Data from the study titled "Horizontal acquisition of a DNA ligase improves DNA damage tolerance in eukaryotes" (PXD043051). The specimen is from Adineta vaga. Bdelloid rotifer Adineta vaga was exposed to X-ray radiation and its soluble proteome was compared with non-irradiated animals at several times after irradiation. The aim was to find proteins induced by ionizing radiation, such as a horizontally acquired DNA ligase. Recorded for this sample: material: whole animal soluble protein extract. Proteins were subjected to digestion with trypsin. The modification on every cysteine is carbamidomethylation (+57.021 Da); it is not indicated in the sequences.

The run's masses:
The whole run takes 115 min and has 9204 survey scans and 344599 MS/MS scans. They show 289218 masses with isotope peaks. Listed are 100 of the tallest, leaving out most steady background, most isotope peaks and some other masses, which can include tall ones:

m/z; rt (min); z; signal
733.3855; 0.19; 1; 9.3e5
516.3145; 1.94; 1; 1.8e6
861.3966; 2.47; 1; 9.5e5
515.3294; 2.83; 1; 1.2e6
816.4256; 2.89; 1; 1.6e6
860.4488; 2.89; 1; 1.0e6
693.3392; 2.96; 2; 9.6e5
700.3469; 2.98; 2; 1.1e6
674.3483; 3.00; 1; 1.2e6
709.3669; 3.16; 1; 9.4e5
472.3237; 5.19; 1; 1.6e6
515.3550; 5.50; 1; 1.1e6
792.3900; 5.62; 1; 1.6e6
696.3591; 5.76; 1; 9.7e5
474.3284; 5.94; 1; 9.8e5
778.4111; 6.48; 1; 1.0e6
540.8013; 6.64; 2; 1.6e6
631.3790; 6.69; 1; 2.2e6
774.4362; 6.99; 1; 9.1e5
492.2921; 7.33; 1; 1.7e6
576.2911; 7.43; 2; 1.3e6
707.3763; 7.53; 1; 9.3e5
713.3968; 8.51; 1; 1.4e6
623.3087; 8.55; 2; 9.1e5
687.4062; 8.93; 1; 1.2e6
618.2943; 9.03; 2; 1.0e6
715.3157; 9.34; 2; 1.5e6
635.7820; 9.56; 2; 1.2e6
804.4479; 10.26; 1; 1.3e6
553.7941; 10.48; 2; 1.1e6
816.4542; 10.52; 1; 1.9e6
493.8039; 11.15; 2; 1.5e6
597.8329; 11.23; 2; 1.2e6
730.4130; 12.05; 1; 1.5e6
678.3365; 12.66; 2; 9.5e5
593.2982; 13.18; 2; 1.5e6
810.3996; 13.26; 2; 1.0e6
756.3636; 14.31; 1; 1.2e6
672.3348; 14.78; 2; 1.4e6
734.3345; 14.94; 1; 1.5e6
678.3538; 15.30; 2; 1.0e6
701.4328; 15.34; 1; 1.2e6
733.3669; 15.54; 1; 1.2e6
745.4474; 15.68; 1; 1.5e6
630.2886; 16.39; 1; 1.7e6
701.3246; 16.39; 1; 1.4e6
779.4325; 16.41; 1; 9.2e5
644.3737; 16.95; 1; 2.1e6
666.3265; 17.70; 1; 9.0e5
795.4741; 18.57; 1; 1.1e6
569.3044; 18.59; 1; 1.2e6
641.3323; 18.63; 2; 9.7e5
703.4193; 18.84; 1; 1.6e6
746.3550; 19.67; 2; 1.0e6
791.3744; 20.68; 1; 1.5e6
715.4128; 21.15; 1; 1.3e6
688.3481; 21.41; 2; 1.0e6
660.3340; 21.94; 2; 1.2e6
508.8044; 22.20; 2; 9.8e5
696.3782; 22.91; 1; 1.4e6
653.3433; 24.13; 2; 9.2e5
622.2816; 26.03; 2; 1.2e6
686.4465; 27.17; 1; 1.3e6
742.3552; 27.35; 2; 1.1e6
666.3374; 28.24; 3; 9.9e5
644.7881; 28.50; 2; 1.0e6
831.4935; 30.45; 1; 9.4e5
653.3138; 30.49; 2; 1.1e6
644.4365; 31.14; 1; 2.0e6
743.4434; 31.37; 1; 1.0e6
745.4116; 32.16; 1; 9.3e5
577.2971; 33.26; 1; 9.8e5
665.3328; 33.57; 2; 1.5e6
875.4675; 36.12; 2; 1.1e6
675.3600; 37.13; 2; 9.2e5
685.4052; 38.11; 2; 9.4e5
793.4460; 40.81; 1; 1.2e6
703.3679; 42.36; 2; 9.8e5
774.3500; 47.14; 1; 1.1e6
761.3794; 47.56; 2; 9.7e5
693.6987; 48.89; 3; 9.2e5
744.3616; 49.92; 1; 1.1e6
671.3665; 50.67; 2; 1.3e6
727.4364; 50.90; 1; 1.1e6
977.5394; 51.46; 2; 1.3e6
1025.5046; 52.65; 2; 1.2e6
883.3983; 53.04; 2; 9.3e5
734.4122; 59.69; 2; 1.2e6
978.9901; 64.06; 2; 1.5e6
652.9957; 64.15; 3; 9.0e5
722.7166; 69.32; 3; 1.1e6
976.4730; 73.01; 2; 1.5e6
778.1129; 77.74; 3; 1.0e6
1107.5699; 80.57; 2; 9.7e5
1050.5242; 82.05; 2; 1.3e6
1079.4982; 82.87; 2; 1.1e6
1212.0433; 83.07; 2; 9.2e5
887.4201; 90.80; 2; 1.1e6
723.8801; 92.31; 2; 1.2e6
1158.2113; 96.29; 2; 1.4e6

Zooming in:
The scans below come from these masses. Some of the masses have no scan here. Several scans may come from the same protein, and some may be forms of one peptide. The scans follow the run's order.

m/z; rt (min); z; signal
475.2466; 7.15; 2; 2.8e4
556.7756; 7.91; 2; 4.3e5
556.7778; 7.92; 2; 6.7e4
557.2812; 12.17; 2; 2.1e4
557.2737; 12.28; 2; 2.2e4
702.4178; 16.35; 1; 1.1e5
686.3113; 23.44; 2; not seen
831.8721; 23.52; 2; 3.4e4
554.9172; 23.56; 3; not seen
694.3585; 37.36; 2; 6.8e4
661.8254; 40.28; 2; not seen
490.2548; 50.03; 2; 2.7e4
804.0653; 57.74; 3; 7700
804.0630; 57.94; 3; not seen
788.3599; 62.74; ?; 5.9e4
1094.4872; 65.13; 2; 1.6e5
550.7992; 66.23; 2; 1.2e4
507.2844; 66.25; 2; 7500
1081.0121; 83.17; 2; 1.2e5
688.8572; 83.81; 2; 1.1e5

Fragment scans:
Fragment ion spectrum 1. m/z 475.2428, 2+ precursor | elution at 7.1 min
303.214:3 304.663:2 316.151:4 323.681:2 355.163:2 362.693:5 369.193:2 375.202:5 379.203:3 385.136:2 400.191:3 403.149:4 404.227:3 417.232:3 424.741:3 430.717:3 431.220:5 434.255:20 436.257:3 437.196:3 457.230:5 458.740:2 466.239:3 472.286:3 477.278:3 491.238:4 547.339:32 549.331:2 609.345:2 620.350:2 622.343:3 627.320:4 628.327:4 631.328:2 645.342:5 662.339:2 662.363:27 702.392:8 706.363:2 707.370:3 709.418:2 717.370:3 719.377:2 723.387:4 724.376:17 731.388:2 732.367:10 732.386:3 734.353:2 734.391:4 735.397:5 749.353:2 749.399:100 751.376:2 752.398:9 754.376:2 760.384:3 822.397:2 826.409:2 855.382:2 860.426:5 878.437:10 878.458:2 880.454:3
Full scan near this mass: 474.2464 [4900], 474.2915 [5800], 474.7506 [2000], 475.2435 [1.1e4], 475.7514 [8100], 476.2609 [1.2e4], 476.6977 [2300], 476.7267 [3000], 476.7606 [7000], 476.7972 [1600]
Suggested sequence: AESDIMKR
Confidence: 0.99
Labelled peaks: [(303.214, "y2"), (316.151, "internal-SDI"), (375.202, "y6 2+"), (385.136, "b4-H2O"), (403.149, "b4"), (417.232, "y3-NH3"), (430.717, "y7-H2O 2+"), (434.255, "y3"), (466.239, "precursor-H2O 2+"), (547.339, "y4"), (645.342, "y5-NH3"), (662.363, "y5"), (731.388, "y6-H2O"), (732.367, "y6-NH3"), (749.399, "y6"), (860.426, "y7-H2O"), (878.437, "y7")]

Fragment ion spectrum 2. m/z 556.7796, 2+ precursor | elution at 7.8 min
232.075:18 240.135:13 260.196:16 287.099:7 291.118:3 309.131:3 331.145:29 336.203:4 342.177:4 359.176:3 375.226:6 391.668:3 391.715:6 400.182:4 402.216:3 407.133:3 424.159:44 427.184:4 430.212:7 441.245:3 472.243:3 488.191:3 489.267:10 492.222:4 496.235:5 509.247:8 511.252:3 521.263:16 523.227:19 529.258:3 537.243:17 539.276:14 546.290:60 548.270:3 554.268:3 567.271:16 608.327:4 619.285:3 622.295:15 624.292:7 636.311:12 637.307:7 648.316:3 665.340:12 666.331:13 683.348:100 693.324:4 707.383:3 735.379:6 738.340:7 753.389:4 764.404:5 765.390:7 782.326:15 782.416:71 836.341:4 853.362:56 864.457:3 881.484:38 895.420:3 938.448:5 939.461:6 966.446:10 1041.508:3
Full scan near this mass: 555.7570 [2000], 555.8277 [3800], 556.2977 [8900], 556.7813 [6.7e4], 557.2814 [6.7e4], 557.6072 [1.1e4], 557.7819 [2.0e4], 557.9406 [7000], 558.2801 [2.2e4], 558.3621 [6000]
Suggested sequence: ACVVHGNDLK
Confidence: 0.99
Labelled peaks: [(232.075, "b2"), (260.196, "y2"), (287.099, "internal-GND"), (309.131, "internal-HGN"), (331.145, "b3"), (336.203, "internal-VVH"), (342.177, "y6 2+"), (359.176, "internal-CVV"), (375.226, "y3"), (391.715, "y7 2+"), (400.182, "internal-GNDL"), (402.216, "a4"), (424.159, "internal-HGND"), (427.184, "b8 2+"), (430.212, "b4"), (441.245, "y8 2+"), (472.243, "y4-NH3"), (489.267, "y4"), (496.235, "internal-CVVH"), (521.263, "y9 2+"), (529.258, "y5-NH3"), (539.276, "a5"), (546.290, "y5"), (548.270, "precursor-NH3 2+"), (567.271, "b5"), (624.292, "b6"), (665.340, "y6-H2O"), (683.348, "y6"), (738.340, "b7"), (764.404, "y7-H2O"), (765.390, "y7-NH3"), (782.416, "y7"), (836.341, "b8-NH3"), (853.362, "b8"), (864.457, "y8-NH3"), (881.484, "y8"), (938.448, "a9"), (966.446, "b9"), (1041.508, "y9")]

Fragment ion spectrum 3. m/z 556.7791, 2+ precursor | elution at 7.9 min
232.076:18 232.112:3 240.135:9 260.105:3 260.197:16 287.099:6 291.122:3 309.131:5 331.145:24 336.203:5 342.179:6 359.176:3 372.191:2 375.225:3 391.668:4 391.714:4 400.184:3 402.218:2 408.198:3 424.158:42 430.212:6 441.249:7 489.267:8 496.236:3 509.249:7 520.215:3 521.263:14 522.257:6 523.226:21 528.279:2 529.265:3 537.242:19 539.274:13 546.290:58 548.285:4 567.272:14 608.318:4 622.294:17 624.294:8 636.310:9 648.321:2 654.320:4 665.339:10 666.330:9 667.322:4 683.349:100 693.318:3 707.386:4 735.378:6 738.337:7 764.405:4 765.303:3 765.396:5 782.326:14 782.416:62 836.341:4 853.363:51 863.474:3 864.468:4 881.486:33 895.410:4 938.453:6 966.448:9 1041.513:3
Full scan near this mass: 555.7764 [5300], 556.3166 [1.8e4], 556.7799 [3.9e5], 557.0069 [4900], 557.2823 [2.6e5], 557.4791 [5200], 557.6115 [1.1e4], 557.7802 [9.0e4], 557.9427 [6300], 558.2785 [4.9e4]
Same precursor as scan 2 and at about the same time. Recurring here: that scan's y6, y6 2+, y7, y7 2+, y8, y8 2+, y9 and y9 2+.
Suggested sequence: ACVVHGNDLK
Confidence: 0.99
Labelled peaks: [(232.076, "b2"), (232.112, "internal-CV-CO"), (260.105, "internal-CV"), (260.197, "y2"), (287.099, "internal-GND"), (309.131, "internal-HGN"), (331.145, "b3"), (336.203, "internal-VVH"), (342.179, "y6 2+"), (359.176, "internal-CVV"), (375.225, "y3"), (391.714, "y7 2+"), (400.184, "internal-GNDL"), (402.218, "a4"), (408.198, "internal-VHGN"), (424.158, "internal-HGND"), (430.212, "b4"), (441.249, "y8 2+"), (489.267, "y4"), (496.236, "internal-CVVH"), (521.263, "y9 2+"), (528.279, "y5-H2O"), (529.265, "y5-NH3"), (539.274, "a5"), (546.290, "y5"), (567.272, "b5"), (624.294, "b6"), (665.339, "y6-H2O"), (683.349, "y6"), (738.337, "b7"), (764.405, "y7-H2O"), (765.396, "y7-NH3"), (782.416, "y7"), (836.341, "b8-NH3"), (853.363, "b8"), (863.474, "y8-H2O"), (881.486, "y8"), (938.453, "a9"), (966.448, "b9"), (1041.513, "y9")]

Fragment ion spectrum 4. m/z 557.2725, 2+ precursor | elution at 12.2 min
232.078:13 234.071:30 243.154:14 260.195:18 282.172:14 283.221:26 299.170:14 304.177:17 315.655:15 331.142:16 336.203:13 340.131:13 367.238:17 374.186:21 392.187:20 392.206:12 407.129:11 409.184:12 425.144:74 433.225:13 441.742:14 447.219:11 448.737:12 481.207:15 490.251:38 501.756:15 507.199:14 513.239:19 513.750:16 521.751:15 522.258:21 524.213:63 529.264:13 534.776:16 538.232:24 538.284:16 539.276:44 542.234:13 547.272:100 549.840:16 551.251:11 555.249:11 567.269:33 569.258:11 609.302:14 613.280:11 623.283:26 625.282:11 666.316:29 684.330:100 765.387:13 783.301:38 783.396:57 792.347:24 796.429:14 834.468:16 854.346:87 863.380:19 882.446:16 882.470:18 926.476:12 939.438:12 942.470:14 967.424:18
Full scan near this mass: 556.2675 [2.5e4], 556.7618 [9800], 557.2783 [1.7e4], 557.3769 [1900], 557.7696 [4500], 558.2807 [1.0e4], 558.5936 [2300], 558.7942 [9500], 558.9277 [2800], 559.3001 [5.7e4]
Relative to scan 2, the neutral mass is about 0.99 Da heavier. Shared peaks include that scan's b2, b3, b5 and y2. Shifted by that mass: scan 2's b8 to 854.346, b9 to 967.424, y4 to 490.251, y5 to 547.272, y6 to 684.330.
Suggested sequence: ACVVHGN(deam)DLK
Confidence: 0.80
Other possibilities: something unlisted - 0.20
Labelled peaks: [(232.078, "b2"), (260.195, "y2"), (331.142, "b3"), (336.203, "internal-VVH"), (392.206, "y7 2+"), (409.184, "internal-VHGN(deam)"), (425.144, "internal-HGN(deam)D"), (433.225, "y8-NH3 2+"), (441.742, "y8 2+"), (490.251, "y4"), (513.239, "y9-NH3 2+"), (521.751, "y9 2+"), (529.264, "y5-H2O"), (539.276, "a5"), (547.272, "y5"), (567.269, "b5"), (666.316, "y6-H2O"), (684.330, "y6"), (765.387, "y7-H2O"), (783.396, "y7"), (854.346, "b8"), (882.470, "y8"), (939.438, "a9"), (967.424, "b9")]

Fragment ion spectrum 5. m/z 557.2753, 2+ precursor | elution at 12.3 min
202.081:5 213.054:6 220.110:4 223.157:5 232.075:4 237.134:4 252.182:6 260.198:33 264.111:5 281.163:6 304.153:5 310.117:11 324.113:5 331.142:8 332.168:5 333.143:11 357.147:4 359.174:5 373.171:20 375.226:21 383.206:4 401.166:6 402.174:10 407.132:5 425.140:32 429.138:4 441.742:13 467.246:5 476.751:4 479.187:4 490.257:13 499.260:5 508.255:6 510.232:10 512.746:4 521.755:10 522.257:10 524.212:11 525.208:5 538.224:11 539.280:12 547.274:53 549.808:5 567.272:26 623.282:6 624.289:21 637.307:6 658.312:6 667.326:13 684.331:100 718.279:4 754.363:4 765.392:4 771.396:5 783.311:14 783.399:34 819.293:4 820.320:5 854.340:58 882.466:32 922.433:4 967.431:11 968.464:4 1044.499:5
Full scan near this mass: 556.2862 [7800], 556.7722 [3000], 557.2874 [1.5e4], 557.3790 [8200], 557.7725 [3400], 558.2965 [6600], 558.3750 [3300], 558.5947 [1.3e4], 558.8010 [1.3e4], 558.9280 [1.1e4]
Compared with scan 2, this peptide measures about 0.99 Da heavier. The peaks in common include that scan's b2, b3, b5, b6, y2 and y3. Shifted by that mass: scan 2's b8 to 854.340, b9 to 967.431, y4 to 490.257, y5 to 547.274, y6 to 684.331.
Suggested sequence: ACVVHGN(deam)DLK
Confidence: 0.98
Labelled peaks: [(232.075, "b2"), (237.134, "internal-VH"), (260.198, "y2"), (310.117, "internal-HGN(deam)"), (331.142, "b3"), (359.174, "internal-CVV"), (375.226, "y3"), (401.166, "internal-GN(deam)DL"), (425.140, "internal-HGN(deam)D"), (441.742, "y8 2+"), (490.257, "y4"), (512.746, "y9-H2O 2+"), (521.755, "y9 2+"), (522.257, "y9 2+ isotope"), (539.280, "a5"), (547.274, "y5"), (567.272, "b5"), (624.289, "b6"), (684.331, "y6"), (765.392, "y7-H2O"), (783.399, "y7"), (854.340, "b8"), (882.466, "y8"), (967.431, "b9")]

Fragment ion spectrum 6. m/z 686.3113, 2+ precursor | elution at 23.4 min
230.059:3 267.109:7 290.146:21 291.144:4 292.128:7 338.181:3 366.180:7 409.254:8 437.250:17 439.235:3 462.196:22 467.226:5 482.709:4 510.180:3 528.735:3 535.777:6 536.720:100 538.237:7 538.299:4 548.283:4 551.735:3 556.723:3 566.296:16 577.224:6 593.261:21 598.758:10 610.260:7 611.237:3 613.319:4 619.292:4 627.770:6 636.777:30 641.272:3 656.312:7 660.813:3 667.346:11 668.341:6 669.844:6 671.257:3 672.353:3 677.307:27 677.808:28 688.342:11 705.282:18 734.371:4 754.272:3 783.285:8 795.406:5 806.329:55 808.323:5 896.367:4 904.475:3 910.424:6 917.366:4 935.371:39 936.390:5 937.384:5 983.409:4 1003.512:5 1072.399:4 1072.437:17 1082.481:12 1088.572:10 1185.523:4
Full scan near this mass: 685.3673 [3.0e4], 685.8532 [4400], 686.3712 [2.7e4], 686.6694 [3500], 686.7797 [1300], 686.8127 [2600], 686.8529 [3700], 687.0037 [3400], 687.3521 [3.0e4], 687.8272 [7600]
Suggested sequence: VSIHETQDGDDR
Confidence: 0.99
Labelled peaks: [(267.109, "internal-HE"), (290.146, "y2"), (338.181, "internal-SIH"), (437.250, "b4"), (462.196, "y4"), (467.226, "internal-SIHE"), (536.720, "y9 2+"), (538.299, "a5"), (548.283, "b5-H2O"), (566.296, "b5"), (577.224, "y5"), (593.261, "y10 2+"), (627.770, "y11-H2O 2+"), (636.777, "y11 2+"), (667.346, "b6"), (677.307, "precursor-H2O 2+"), (677.808, "precursor-NH3 2+"), (705.282, "y6"), (795.406, "b7"), (806.329, "y7"), (910.424, "b8"), (917.366, "y8-H2O"), (935.371, "y8"), (1072.437, "y9"), (1082.481, "b10"), (1185.523, "y10")]

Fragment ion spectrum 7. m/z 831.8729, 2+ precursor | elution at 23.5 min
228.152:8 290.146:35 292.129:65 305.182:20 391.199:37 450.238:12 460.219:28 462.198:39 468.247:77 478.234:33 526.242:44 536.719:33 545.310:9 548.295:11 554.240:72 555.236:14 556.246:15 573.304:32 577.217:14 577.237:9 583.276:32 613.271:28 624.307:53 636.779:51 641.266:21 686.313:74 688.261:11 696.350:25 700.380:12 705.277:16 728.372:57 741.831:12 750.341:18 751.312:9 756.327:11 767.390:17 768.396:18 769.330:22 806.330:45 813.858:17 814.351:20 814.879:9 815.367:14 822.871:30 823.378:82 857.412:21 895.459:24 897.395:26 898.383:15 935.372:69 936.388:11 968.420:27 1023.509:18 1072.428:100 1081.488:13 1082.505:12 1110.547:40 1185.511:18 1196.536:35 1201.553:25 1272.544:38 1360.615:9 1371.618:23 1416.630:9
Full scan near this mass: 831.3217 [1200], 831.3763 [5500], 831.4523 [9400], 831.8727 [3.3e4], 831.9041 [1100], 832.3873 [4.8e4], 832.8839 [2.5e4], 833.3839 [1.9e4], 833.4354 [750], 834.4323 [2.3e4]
Against scan 6, the neutral mass is about 291.12 Da heavier. The peaks in common include that scan's y5, y6, y7, y8, y9, y9 2+, y10 and y11 2+. Shifted by that mass: that scan's b4 to 728.372 (b6 here), b5 to 857.412 (b7 here), b8 to 1201.553 (b10 here).
Suggested sequence: YQVSIHETQDGDDR
Confidence: 0.99
Labelled peaks: [(290.146, "y2"), (292.129, "b2"), (391.199, "b3"), (450.238, "a4"), (460.219, "b4-H2O"), (462.198, "y4"), (478.234, "b4"), (536.719, "y9 2+"), (573.304, "b5-H2O"), (577.217, "y5"), (636.779, "y11 2+"), (686.313, "y12 2+"), (688.261, "y6-NH3"), (700.380, "a6"), (705.277, "y6"), (728.372, "b6"), (741.831, "y13-NH3 2+"), (750.341, "y13 2+"), (806.330, "y7"), (822.871, "precursor-H2O 2+"), (857.412, "b7"), (935.372, "y8"), (1072.428, "y9"), (1185.511, "y10"), (1201.553, "b10"), (1272.544, "y11"), (1371.618, "y12")]

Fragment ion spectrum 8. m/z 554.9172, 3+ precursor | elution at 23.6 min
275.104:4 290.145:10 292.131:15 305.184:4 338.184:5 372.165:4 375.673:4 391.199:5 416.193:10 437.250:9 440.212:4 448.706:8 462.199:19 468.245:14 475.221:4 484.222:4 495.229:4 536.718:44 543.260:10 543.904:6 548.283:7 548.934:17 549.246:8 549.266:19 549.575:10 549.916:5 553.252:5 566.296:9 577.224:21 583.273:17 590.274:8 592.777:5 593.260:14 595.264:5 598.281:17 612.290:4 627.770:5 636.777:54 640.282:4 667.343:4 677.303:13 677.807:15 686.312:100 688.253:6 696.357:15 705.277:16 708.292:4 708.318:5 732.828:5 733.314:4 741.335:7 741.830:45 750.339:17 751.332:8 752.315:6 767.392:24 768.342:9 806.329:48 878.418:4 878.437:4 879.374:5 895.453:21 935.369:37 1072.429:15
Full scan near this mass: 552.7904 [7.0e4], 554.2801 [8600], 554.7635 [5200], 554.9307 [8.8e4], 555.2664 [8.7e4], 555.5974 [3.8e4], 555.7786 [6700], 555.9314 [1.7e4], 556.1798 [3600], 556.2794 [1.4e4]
Same neutral mass as scan 7, at another charge and at about the same time. Shared peaks include scan 7's y6, y7, y8, y9, y9 2+, y11 2+, y12 2+ and y13 2+.
Suggested sequence: YQVSIHETQDGDDR
Confidence: 0.99
Labelled peaks: [(275.104, "b2-NH3"), (290.145, "y2"), (292.131, "b2"), (338.184, "internal-SIH"), (391.199, "b3"), (437.250, "internal-VSIH"), (462.199, "y4"), (536.718, "y9 2+"), (549.246, "precursor-NH3 3+"), (577.224, "y5"), (593.260, "y10 2+"), (627.770, "y11-H2O 2+"), (636.777, "y11 2+"), (677.303, "y12-H2O 2+"), (677.807, "y12-NH3 2+"), (686.312, "y12 2+"), (688.253, "y6-NH3"), (705.277, "y6"), (741.335, "y13-H2O 2+"), (741.830, "y13-NH3 2+"), (750.339, "y13 2+"), (806.329, "y7"), (935.369, "y8"), (1072.429, "y9")]

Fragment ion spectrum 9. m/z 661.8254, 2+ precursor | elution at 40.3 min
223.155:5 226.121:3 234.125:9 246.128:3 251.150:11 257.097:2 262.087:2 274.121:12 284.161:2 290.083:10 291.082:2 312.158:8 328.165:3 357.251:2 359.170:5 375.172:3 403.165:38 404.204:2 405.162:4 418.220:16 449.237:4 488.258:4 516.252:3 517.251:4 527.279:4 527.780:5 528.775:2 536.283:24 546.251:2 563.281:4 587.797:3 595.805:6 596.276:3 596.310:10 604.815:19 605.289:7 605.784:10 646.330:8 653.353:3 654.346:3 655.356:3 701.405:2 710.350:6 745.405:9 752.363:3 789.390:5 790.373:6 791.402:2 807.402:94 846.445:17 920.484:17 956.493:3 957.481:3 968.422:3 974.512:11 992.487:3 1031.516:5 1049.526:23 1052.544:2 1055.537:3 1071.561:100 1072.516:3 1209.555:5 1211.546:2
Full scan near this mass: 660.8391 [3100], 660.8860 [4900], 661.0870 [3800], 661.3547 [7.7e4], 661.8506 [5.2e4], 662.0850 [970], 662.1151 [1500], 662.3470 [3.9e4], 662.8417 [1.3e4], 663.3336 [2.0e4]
Suggested sequence: ICELPFNSTNK
Confidence: 0.50
Other possibilities: ICEIPFNSTNK - 0.50
I/L variants: identical fragment masses.
Labelled peaks (first sequence): [(246.128, "a2"), (262.087, "internal-CE-CO"), (274.121, "b2"), (290.083, "internal-CE"), (359.170, "internal-PFN"), (375.172, "a3"), (403.165, "b3"), (404.204, "y7 2+"), (449.237, "y4"), (488.258, "a4"), (516.252, "b4"), (546.251, "y5-NH3"), (563.281, "y5"), (596.276, "y10-H2O 2+"), (605.289, "y10 2+"), (710.350, "y6"), (789.390, "y7-H2O"), (790.373, "y7-NH3"), (807.402, "y7"), (920.484, "y8"), (1031.516, "y9-H2O"), (1049.526, "y9"), (1209.555, "y10")]

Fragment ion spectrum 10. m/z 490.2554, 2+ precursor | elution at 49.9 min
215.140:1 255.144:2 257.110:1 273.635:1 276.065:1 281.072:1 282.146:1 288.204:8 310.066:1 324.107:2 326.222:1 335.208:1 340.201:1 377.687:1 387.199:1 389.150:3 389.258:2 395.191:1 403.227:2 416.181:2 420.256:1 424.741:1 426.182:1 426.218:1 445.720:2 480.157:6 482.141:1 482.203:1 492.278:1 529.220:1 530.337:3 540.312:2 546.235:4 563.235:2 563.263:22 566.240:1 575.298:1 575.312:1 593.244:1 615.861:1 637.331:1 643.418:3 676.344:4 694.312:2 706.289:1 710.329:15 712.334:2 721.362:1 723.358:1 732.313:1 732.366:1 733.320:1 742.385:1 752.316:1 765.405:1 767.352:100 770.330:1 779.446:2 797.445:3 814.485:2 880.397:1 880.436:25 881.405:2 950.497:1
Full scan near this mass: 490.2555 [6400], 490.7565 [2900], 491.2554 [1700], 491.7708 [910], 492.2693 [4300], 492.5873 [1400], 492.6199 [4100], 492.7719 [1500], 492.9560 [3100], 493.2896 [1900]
Suggested sequence: VLGFCDLR
Confidence: 0.99
Labelled peaks: [(276.065, "internal-CD"), (288.204, "y2"), (389.150, "internal-CDL"), (403.227, "y3"), (480.157, "internal-GFCD"), (546.235, "y4-NH3"), (563.263, "y4"), (710.329, "y5"), (767.352, "y6"), (880.436, "y7")]

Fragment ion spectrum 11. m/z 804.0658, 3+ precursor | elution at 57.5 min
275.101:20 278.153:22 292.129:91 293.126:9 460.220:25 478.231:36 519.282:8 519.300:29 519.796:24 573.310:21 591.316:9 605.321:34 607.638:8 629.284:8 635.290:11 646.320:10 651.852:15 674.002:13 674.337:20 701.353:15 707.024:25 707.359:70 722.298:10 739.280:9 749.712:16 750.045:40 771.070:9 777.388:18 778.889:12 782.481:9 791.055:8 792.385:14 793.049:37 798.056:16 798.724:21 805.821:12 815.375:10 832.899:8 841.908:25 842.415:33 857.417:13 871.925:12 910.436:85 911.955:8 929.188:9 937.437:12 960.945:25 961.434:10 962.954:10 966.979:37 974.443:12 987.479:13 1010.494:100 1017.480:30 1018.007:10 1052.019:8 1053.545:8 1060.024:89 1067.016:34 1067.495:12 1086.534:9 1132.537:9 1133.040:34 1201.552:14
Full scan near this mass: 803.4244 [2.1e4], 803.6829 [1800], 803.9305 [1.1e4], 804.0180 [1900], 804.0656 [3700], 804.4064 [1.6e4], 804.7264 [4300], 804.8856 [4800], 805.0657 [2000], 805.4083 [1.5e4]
Relative to scan 7, the neutral mass is about 747.44 Da heavier. Recurring here: that scan's b2, b4, b7 and b10. Shifted by that mass, divided by the ion's charge: scan 7's y9 2+ to 910.436 (y15 2+ here), y11 2+ to 1010.494 (y17 2+ here), y12 2+ to 1060.024 (y18 2+ here).
Suggested sequence: YQVSIHETQDGDDRYLLVMK
Confidence: 0.99
Labelled peaks: [(275.101, "b2-NH3"), (278.153, "y2"), (292.129, "b2"), (460.220, "b4-H2O"), (478.231, "b4"), (519.300, "y8 2+"), (573.310, "b5-H2O"), (591.316, "b5"), (605.321, "y10 2+"), (674.002, "y17 3+"), (674.337, "y17 3+ isotope"), (707.024, "y18 3+"), (749.712, "y19 3+"), (750.045, "y19 3+ isotope"), (777.388, "y13 2+"), (798.056, "precursor-H2O 3+"), (832.899, "y14-H2O 2+"), (841.908, "y14 2+"), (842.415, "y14 2+ isotope"), (857.417, "b7"), (910.436, "y15 2+"), (960.945, "b16 2+"), (966.979, "y16 2+"), (1010.494, "y17 2+"), (1017.480, "b17 2+"), (1060.024, "y18 2+"), (1067.016, "b18 2+"), (1086.534, "b9"), (1132.537, "b19 2+"), (1201.552, "b10")]

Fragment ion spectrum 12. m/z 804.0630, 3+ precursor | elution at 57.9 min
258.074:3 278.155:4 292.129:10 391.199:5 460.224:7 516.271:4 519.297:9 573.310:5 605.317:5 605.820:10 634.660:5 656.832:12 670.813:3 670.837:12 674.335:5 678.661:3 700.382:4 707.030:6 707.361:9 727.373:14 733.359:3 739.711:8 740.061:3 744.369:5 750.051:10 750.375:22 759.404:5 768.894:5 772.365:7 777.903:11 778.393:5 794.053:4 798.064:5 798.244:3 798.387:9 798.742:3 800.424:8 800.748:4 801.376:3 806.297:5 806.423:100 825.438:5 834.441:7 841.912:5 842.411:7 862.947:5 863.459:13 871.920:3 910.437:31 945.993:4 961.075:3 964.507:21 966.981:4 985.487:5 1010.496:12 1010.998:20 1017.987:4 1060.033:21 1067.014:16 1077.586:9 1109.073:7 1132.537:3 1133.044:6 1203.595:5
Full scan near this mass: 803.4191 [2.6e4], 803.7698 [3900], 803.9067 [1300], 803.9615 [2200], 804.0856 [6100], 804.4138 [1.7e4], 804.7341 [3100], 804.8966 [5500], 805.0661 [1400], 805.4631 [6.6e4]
Same precursor as scan 11 and at about the same time. Shared peaks include scan 11's y2, y8 2+, y10 2+, y14 2+, y15 2+, y16 2+, y17 2+ and y18 2+.
Suggested sequence: YQVSIHETQDGDDRYLLVMK
Confidence: 0.90
Labelled peaks: [(278.155, "y2"), (292.129, "b2"), (391.199, "b3"), (460.224, "b4-H2O"), (519.297, "y8 2+"), (573.310, "b5-H2O"), (605.317, "y10 2+"), (798.064, "precursor-H2O 3+"), (798.387, "precursor-NH3 3+"), (841.912, "y14 2+"), (842.411, "y14 2+ isotope"), (910.437, "y15 2+"), (966.981, "y16 2+"), (1010.496, "y17 2+"), (1010.998, "y17 2+ isotope"), (1060.033, "y18 2+"), (1067.014, "b18 2+"), (1132.537, "b19 2+"), (1133.044, "b19 2+ isotope")]

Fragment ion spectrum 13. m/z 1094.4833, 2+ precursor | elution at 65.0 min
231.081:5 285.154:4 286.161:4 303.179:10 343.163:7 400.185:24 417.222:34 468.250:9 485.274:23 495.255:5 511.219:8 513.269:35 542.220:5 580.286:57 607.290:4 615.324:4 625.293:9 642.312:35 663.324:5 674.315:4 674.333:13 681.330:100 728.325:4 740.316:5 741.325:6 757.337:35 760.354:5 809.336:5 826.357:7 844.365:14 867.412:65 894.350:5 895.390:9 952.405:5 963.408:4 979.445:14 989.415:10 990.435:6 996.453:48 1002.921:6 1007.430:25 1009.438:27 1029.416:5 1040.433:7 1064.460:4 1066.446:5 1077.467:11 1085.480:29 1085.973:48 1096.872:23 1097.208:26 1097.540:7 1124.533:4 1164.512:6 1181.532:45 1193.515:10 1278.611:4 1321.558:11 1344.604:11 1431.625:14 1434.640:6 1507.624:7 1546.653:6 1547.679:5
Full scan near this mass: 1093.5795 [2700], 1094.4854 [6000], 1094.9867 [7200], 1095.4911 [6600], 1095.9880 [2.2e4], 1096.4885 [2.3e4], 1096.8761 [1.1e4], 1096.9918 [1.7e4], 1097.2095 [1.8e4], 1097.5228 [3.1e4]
Suggested sequence: GLNDLEDSYGQEWTYNQR
Confidence: 0.99
Labelled peaks: [(285.154, "b3"), (303.179, "y2"), (343.163, "internal-LND"), (400.185, "b4"), (417.222, "y3"), (485.274, "a5"), (495.255, "b5-H2O"), (513.269, "b5"), (580.286, "y4"), (625.293, "b6-NH3"), (642.312, "b6"), (663.324, "y5-H2O"), (681.330, "y5"), (740.316, "b7-NH3"), (757.337, "b7"), (826.357, "b8-H2O"), (844.365, "b8"), (867.412, "y6"), (952.405, "y15 2+"), (979.445, "y7-NH3"), (989.415, "b9-H2O"), (996.453, "y7"), (1007.430, "b9"), (1009.438, "y16 2+"), (1064.460, "b10"), (1085.480, "precursor-H2O 2+"), (1085.973, "precursor-NH3 2+"), (1124.533, "y8"), (1164.512, "y9-NH3"), (1181.532, "y9"), (1321.558, "b12"), (1344.604, "y10"), (1431.625, "y11"), (1507.624, "b13"), (1546.653, "y12")]

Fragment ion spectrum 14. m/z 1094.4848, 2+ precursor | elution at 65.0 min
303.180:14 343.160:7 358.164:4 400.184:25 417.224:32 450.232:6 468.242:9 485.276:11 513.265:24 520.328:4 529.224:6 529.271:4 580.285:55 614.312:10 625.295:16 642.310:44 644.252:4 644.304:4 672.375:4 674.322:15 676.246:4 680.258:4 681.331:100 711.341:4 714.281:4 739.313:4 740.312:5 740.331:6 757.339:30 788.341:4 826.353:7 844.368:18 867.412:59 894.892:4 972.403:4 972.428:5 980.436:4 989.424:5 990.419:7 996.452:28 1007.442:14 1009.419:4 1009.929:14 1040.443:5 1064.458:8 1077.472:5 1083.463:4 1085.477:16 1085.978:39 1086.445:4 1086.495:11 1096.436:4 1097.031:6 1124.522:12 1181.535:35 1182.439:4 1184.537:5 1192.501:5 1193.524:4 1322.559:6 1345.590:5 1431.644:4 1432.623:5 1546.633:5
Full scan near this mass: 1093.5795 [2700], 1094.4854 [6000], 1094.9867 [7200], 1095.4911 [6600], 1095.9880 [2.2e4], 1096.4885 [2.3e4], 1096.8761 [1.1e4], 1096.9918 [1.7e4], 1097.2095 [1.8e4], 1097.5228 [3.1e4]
Same precursor as scan 13 and at about the same time. Shared peaks include that scan's y5, y6, y7, y8, y9, y11, y12 and y16 2+.
Suggested sequence: GLNDLEDSYGQEWTYNQR
Confidence: 0.99
Labelled peaks: [(303.180, "y2"), (343.160, "internal-LND"), (358.164, "internal-DLE"), (400.184, "b4"), (417.224, "y3"), (485.276, "a5"), (513.265, "b5"), (580.285, "y4"), (614.312, "a6"), (642.310, "b6"), (681.331, "y5"), (739.313, "b7-H2O"), (740.312, "b7-NH3"), (757.339, "b7"), (826.353, "b8-H2O"), (844.368, "b8"), (867.412, "y6"), (894.892, "y14 2+"), (989.424, "b9-H2O"), (990.419, "b9-NH3"), (996.452, "y7"), (1007.442, "b9"), (1009.419, "y16 2+"), (1064.458, "b10"), (1085.477, "precursor-H2O 2+"), (1085.978, "precursor-NH3 2+"), (1124.522, "y8"), (1181.535, "y9"), (1192.501, "b11"), (1431.644, "y11"), (1546.633, "y12")]

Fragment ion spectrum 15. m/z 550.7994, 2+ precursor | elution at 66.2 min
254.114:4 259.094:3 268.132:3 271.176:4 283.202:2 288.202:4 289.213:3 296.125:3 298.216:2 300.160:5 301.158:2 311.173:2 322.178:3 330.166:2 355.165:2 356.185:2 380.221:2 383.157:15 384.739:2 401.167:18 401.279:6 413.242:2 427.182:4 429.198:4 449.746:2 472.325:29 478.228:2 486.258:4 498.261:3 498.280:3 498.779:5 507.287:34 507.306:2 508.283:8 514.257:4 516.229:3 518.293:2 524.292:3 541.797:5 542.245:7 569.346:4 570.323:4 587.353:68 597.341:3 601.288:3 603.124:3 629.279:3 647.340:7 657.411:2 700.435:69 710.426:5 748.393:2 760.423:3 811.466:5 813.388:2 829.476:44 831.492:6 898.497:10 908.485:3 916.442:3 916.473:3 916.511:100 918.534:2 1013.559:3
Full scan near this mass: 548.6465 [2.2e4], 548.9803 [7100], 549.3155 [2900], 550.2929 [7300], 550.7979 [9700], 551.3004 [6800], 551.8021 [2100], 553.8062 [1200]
Suggested sequence: SPSEIDALLR
Confidence: 0.99
Labelled peaks: [(254.114, "b3-H2O"), (271.176, "y2-NH3"), (288.202, "y2"), (298.216, "internal-ALL"), (330.166, "internal-SEI"), (383.157, "b4-H2O"), (401.167, "b4"), (413.242, "internal-IDAL"), (429.198, "internal-EIDA"), (449.746, "y8-H2O 2+"), (472.325, "y4"), (486.258, "a5"), (498.280, "y9-H2O 2+"), (498.779, "y9-NH3 2+"), (507.287, "y9 2+"), (514.257, "b5"), (541.797, "precursor-H2O 2+"), (542.245, "internal-PSEID"), (569.346, "y5-H2O"), (570.323, "y5-NH3"), (587.353, "y5"), (629.279, "b6"), (700.435, "y6"), (811.466, "y7-H2O"), (813.388, "b8"), (829.476, "y7"), (898.497, "y8-H2O"), (908.485, "b9-H2O"), (916.511, "y8"), (1013.559, "y9")]

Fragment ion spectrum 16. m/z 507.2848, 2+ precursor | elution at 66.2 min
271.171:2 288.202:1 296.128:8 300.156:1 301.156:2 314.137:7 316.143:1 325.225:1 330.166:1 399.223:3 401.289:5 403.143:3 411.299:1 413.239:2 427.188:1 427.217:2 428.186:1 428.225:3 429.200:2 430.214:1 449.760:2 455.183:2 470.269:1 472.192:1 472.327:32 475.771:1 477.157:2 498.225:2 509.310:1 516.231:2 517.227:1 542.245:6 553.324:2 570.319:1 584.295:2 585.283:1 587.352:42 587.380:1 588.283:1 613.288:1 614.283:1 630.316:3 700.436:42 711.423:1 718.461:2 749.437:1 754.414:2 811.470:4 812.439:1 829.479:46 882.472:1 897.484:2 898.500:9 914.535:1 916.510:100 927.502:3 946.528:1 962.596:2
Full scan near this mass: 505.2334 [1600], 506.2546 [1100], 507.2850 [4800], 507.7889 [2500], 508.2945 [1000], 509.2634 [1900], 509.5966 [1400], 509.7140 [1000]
Against scan 15, the neutral mass is about 87.03 Da lighter. The two peak together, so the shorter may have broken off the longer in the ion source. The peaks in common include that scan's y2, y4, y5, y6, y7 and y8. Shifted by that mass: scan 15's b4 to 314.137 (b3 here), b5 to 427.217 (b4 here), b6 to 542.245 (b5 here).
Suggested sequence: PSEIDALLR
Confidence: 0.99
Labelled peaks: [(288.202, "y2"), (296.128, "b3-H2O"), (300.156, "internal-IDA"), (314.137, "b3"), (330.166, "internal-SEI"), (399.223, "a4"), (401.289, "y3"), (413.239, "internal-IDAL"), (427.217, "b4"), (429.200, "internal-EIDA"), (449.760, "y8-H2O 2+"), (472.327, "y4"), (542.245, "b5"), (570.319, "y5-NH3"), (587.352, "y5"), (613.288, "b6"), (700.436, "y6"), (811.470, "y7-H2O"), (812.439, "y7-NH3"), (829.479, "y7"), (898.500, "y8-H2O"), (916.510, "y8")]

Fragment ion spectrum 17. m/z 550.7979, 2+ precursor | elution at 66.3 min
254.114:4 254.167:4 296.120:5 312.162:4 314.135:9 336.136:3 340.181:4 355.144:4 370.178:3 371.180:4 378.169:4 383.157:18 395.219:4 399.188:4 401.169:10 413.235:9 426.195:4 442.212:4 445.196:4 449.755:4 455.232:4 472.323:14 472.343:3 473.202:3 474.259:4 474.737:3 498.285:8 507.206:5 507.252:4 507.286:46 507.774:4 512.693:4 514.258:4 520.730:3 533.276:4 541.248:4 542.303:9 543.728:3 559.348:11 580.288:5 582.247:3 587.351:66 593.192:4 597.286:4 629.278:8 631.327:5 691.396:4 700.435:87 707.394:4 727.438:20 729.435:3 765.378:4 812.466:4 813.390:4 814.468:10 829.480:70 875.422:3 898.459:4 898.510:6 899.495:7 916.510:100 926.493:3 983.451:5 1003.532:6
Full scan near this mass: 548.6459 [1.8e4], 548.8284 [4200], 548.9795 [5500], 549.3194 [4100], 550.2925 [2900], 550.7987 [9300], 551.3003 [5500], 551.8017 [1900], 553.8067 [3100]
Same precursor as scan 15 and at about the same time. The peaks in common include scan 15's b4, b6, y4, y5, y6, y7, y8 and y9 2+.
Suggested sequence: SPSEIDALLR
Confidence: 0.99
Labelled peaks: [(254.114, "b3-H2O"), (314.135, "internal-PSE"), (383.157, "b4-H2O"), (401.169, "b4"), (445.196, "internal-SEID"), (449.755, "y8-H2O 2+"), (472.323, "y4"), (498.285, "y9-H2O 2+"), (507.286, "y9 2+"), (587.351, "y5"), (629.278, "b6"), (700.435, "y6"), (829.480, "y7"), (898.510, "y8-H2O"), (899.495, "y8-NH3"), (916.510, "y8"), (926.493, "b9")]

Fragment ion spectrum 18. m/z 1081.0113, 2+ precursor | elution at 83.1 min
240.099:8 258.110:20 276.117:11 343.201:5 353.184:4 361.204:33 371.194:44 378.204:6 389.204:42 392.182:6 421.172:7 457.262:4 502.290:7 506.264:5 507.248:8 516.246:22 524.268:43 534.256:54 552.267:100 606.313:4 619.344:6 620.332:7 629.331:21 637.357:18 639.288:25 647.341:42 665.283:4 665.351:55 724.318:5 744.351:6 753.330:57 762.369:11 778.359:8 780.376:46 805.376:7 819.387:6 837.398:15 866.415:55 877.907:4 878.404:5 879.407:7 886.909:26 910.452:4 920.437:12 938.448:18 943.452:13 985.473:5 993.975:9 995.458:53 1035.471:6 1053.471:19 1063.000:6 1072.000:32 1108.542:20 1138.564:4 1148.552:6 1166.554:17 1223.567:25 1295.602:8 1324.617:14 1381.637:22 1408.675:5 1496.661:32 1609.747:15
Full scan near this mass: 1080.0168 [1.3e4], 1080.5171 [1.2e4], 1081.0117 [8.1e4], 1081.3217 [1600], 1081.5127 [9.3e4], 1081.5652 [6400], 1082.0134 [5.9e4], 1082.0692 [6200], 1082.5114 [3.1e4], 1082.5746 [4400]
Suggested sequence: SSTIYIDGTDIELNDYWR
Confidence: 0.99
Labelled peaks: [(258.110, "b3-H2O"), (276.117, "b3"), (371.194, "b4-H2O"), (378.204, "internal-TIY"), (389.204, "b4"), (392.182, "internal-YID"), (524.268, "a5"), (534.256, "b5-H2O"), (552.267, "b5"), (637.357, "a6"), (639.288, "y4"), (647.341, "b6-H2O"), (665.351, "b6"), (753.330, "y5"), (762.369, "b7-H2O"), (780.376, "b7"), (805.376, "y13 2+"), (819.387, "b8-H2O"), (837.398, "b8"), (866.415, "y6"), (877.907, "y14-H2O 2+"), (878.404, "y14-NH3 2+"), (886.909, "y14 2+"), (910.452, "a9"), (920.437, "b9-H2O"), (938.448, "b9"), (943.452, "y15 2+"), (993.975, "y16 2+"), (995.458, "y7"), (1035.471, "b10-H2O"), (1053.471, "b10"), (1072.000, "precursor-H2O 2+"), (1108.542, "y8"), (1138.564, "a11"), (1148.552, "b11-H2O"), (1166.554, "b11"), (1223.567, "y9"), (1295.602, "b12"), (1324.617, "y10"), (1381.637, "y11"), (1408.675, "b13"), (1496.661, "y12"), (1609.747, "y13")]

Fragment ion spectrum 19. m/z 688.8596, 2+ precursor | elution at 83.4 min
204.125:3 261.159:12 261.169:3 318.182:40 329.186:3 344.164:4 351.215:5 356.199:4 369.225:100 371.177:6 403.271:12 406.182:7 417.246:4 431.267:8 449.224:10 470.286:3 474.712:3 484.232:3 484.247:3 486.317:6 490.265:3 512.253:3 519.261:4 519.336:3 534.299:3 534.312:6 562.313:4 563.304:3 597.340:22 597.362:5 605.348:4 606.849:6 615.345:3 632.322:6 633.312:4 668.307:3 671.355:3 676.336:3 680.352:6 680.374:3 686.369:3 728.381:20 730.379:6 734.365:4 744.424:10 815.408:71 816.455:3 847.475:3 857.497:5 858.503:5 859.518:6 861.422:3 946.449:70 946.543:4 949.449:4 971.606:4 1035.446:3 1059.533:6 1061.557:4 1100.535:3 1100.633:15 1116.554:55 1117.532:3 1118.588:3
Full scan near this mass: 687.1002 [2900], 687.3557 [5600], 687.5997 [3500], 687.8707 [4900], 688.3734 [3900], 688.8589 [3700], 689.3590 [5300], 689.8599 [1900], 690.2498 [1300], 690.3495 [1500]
Suggested sequence: FLGLMSMIDPPR
Confidence: 0.99
Labelled peaks: [(261.159, "b2"), (318.182, "b3"), (351.215, "y3-H2O"), (369.225, "y3"), (403.271, "a4"), (431.267, "b4"), (484.247, "y4"), (534.312, "a5"), (562.313, "b5"), (597.340, "y5"), (680.352, "precursor-NH3 2+"), (728.381, "y6"), (815.408, "y7"), (946.449, "y8"), (1059.533, "y9"), (1116.554, "y10")]

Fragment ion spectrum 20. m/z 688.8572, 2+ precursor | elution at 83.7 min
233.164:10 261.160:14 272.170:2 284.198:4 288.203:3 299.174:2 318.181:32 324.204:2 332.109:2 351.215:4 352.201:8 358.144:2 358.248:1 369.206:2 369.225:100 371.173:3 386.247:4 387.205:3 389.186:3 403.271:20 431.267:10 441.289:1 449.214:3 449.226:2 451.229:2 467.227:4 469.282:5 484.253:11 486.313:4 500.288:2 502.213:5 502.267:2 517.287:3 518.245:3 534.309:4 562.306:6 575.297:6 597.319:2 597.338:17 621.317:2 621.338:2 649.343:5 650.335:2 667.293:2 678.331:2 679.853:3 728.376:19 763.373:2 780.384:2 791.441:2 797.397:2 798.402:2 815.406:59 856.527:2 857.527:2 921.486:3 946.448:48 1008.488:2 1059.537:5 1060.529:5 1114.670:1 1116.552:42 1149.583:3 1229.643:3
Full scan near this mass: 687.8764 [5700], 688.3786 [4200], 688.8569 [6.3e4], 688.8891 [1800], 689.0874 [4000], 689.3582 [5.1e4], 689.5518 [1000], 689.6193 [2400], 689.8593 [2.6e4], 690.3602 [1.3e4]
Same precursor as scan 19 and at about the same time. Shared peaks include that scan's y3, y4, y5, y6, y7, y8, y9 and y10.
Suggested sequence: FLGLMSMIDPPR
Confidence: 0.99
Labelled peaks: [(233.164, "a2"), (261.160, "b2"), (272.170, "y2"), (284.198, "internal-LGL"), (318.181, "b3"), (351.215, "y3-H2O"), (352.201, "y3-NH3"), (369.225, "y3"), (389.186, "internal-GLMS"), (403.271, "a4"), (431.267, "b4"), (467.227, "y4-NH3"), (484.253, "y4"), (534.309, "a5"), (562.306, "b5"), (597.338, "y5"), (649.343, "b6"), (679.853, "precursor-H2O 2+"), (728.376, "y6"), (780.384, "b7"), (797.397, "y7-H2O"), (815.406, "y7"), (946.448, "y8"), (1008.488, "b9"), (1059.537, "y9"), (1116.552, "y10"), (1229.643, "y11")]

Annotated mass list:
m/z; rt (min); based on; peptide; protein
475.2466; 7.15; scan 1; AESDIMKR; Sodium/potassium-transporting ATPase subunit alpha (A0A813VFH9)
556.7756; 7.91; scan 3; ACVVHGNDLK; Sodium/potassium-transporting ATPase subunit alpha (A0A813VFH9)
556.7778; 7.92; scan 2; ACVVHGNDLK; Sodium/potassium-transporting ATPase subunit alpha (A0A813VFH9)
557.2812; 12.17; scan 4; ACVVHGN(deam)DLK (uncertain); Sodium/potassium-transporting ATPase subunit alpha (A0A813VFH9), if the peptide is right
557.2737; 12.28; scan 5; ACVVHGN(deam)DLK; Sodium/potassium-transporting ATPase subunit alpha (A0A813VFH9)
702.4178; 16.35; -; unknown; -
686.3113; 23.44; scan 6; VSIHETQDGDDR; Sodium/potassium-transporting ATPase subunit alpha (A0A813VFH9)
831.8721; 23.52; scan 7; YQVSIHETQDGDDR; Sodium/potassium-transporting ATPase subunit alpha (A0A813VFH9)
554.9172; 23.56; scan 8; YQVSIHETQDGDDR; Sodium/potassium-transporting ATPase subunit alpha (A0A813VFH9)
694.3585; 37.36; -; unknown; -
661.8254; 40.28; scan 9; ICELPFNSTNK (I or L uncertain); Sodium/potassium-transporting ATPase subunit alpha (A0A813VFH9)
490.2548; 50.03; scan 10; VLGFCDLR; Sodium/potassium-transporting ATPase subunit alpha (A0A813VFH9)
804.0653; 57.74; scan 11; YQVSIHETQDGDDRYLLVMK; Sodium/potassium-transporting ATPase subunit alpha (A0A813VFH9)
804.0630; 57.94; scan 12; YQVSIHETQDGDDRYLLVMK; Sodium/potassium-transporting ATPase subunit alpha (A0A813VFH9)
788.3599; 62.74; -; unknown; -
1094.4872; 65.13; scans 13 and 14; GLNDLEDSYGQEWTYNQR; Sodium/potassium-transporting ATPase subunit alpha (A0A813VFH9)
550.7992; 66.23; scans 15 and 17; SPSEIDALLR; Sodium/potassium-transporting ATPase subunit alpha (A0A813VFH9)
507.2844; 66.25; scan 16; PSEIDALLR; Sodium/potassium-transporting ATPase subunit alpha (A0A813VFH9)
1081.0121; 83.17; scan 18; SSTIYIDGTDIELNDYWR; Sodium/potassium-transporting ATPase subunit alpha (A0A813VFH9)
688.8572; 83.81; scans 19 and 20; FLGLMSMIDPPR; Sodium/potassium-transporting ATPase subunit alpha (A0A813VFH9)

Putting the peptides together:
- Scans 1, 2, 3, 5, 6, 7, 8, 9, 10, 11, 12, 13, 14, 15, 16, 17, 18, 19 and 20: 12 peptides of Sodium/potassium-transporting ATPase subunit alpha (EDS130_LOCUS7009, A0A813VFH9, Adineta ricciae). These scans cover residues 464-494, 504-521, 538-545, 571-582, 648-657, 660-669, 813-820 and 880-897 of its 1009 residues. Scan 4 may belong here too.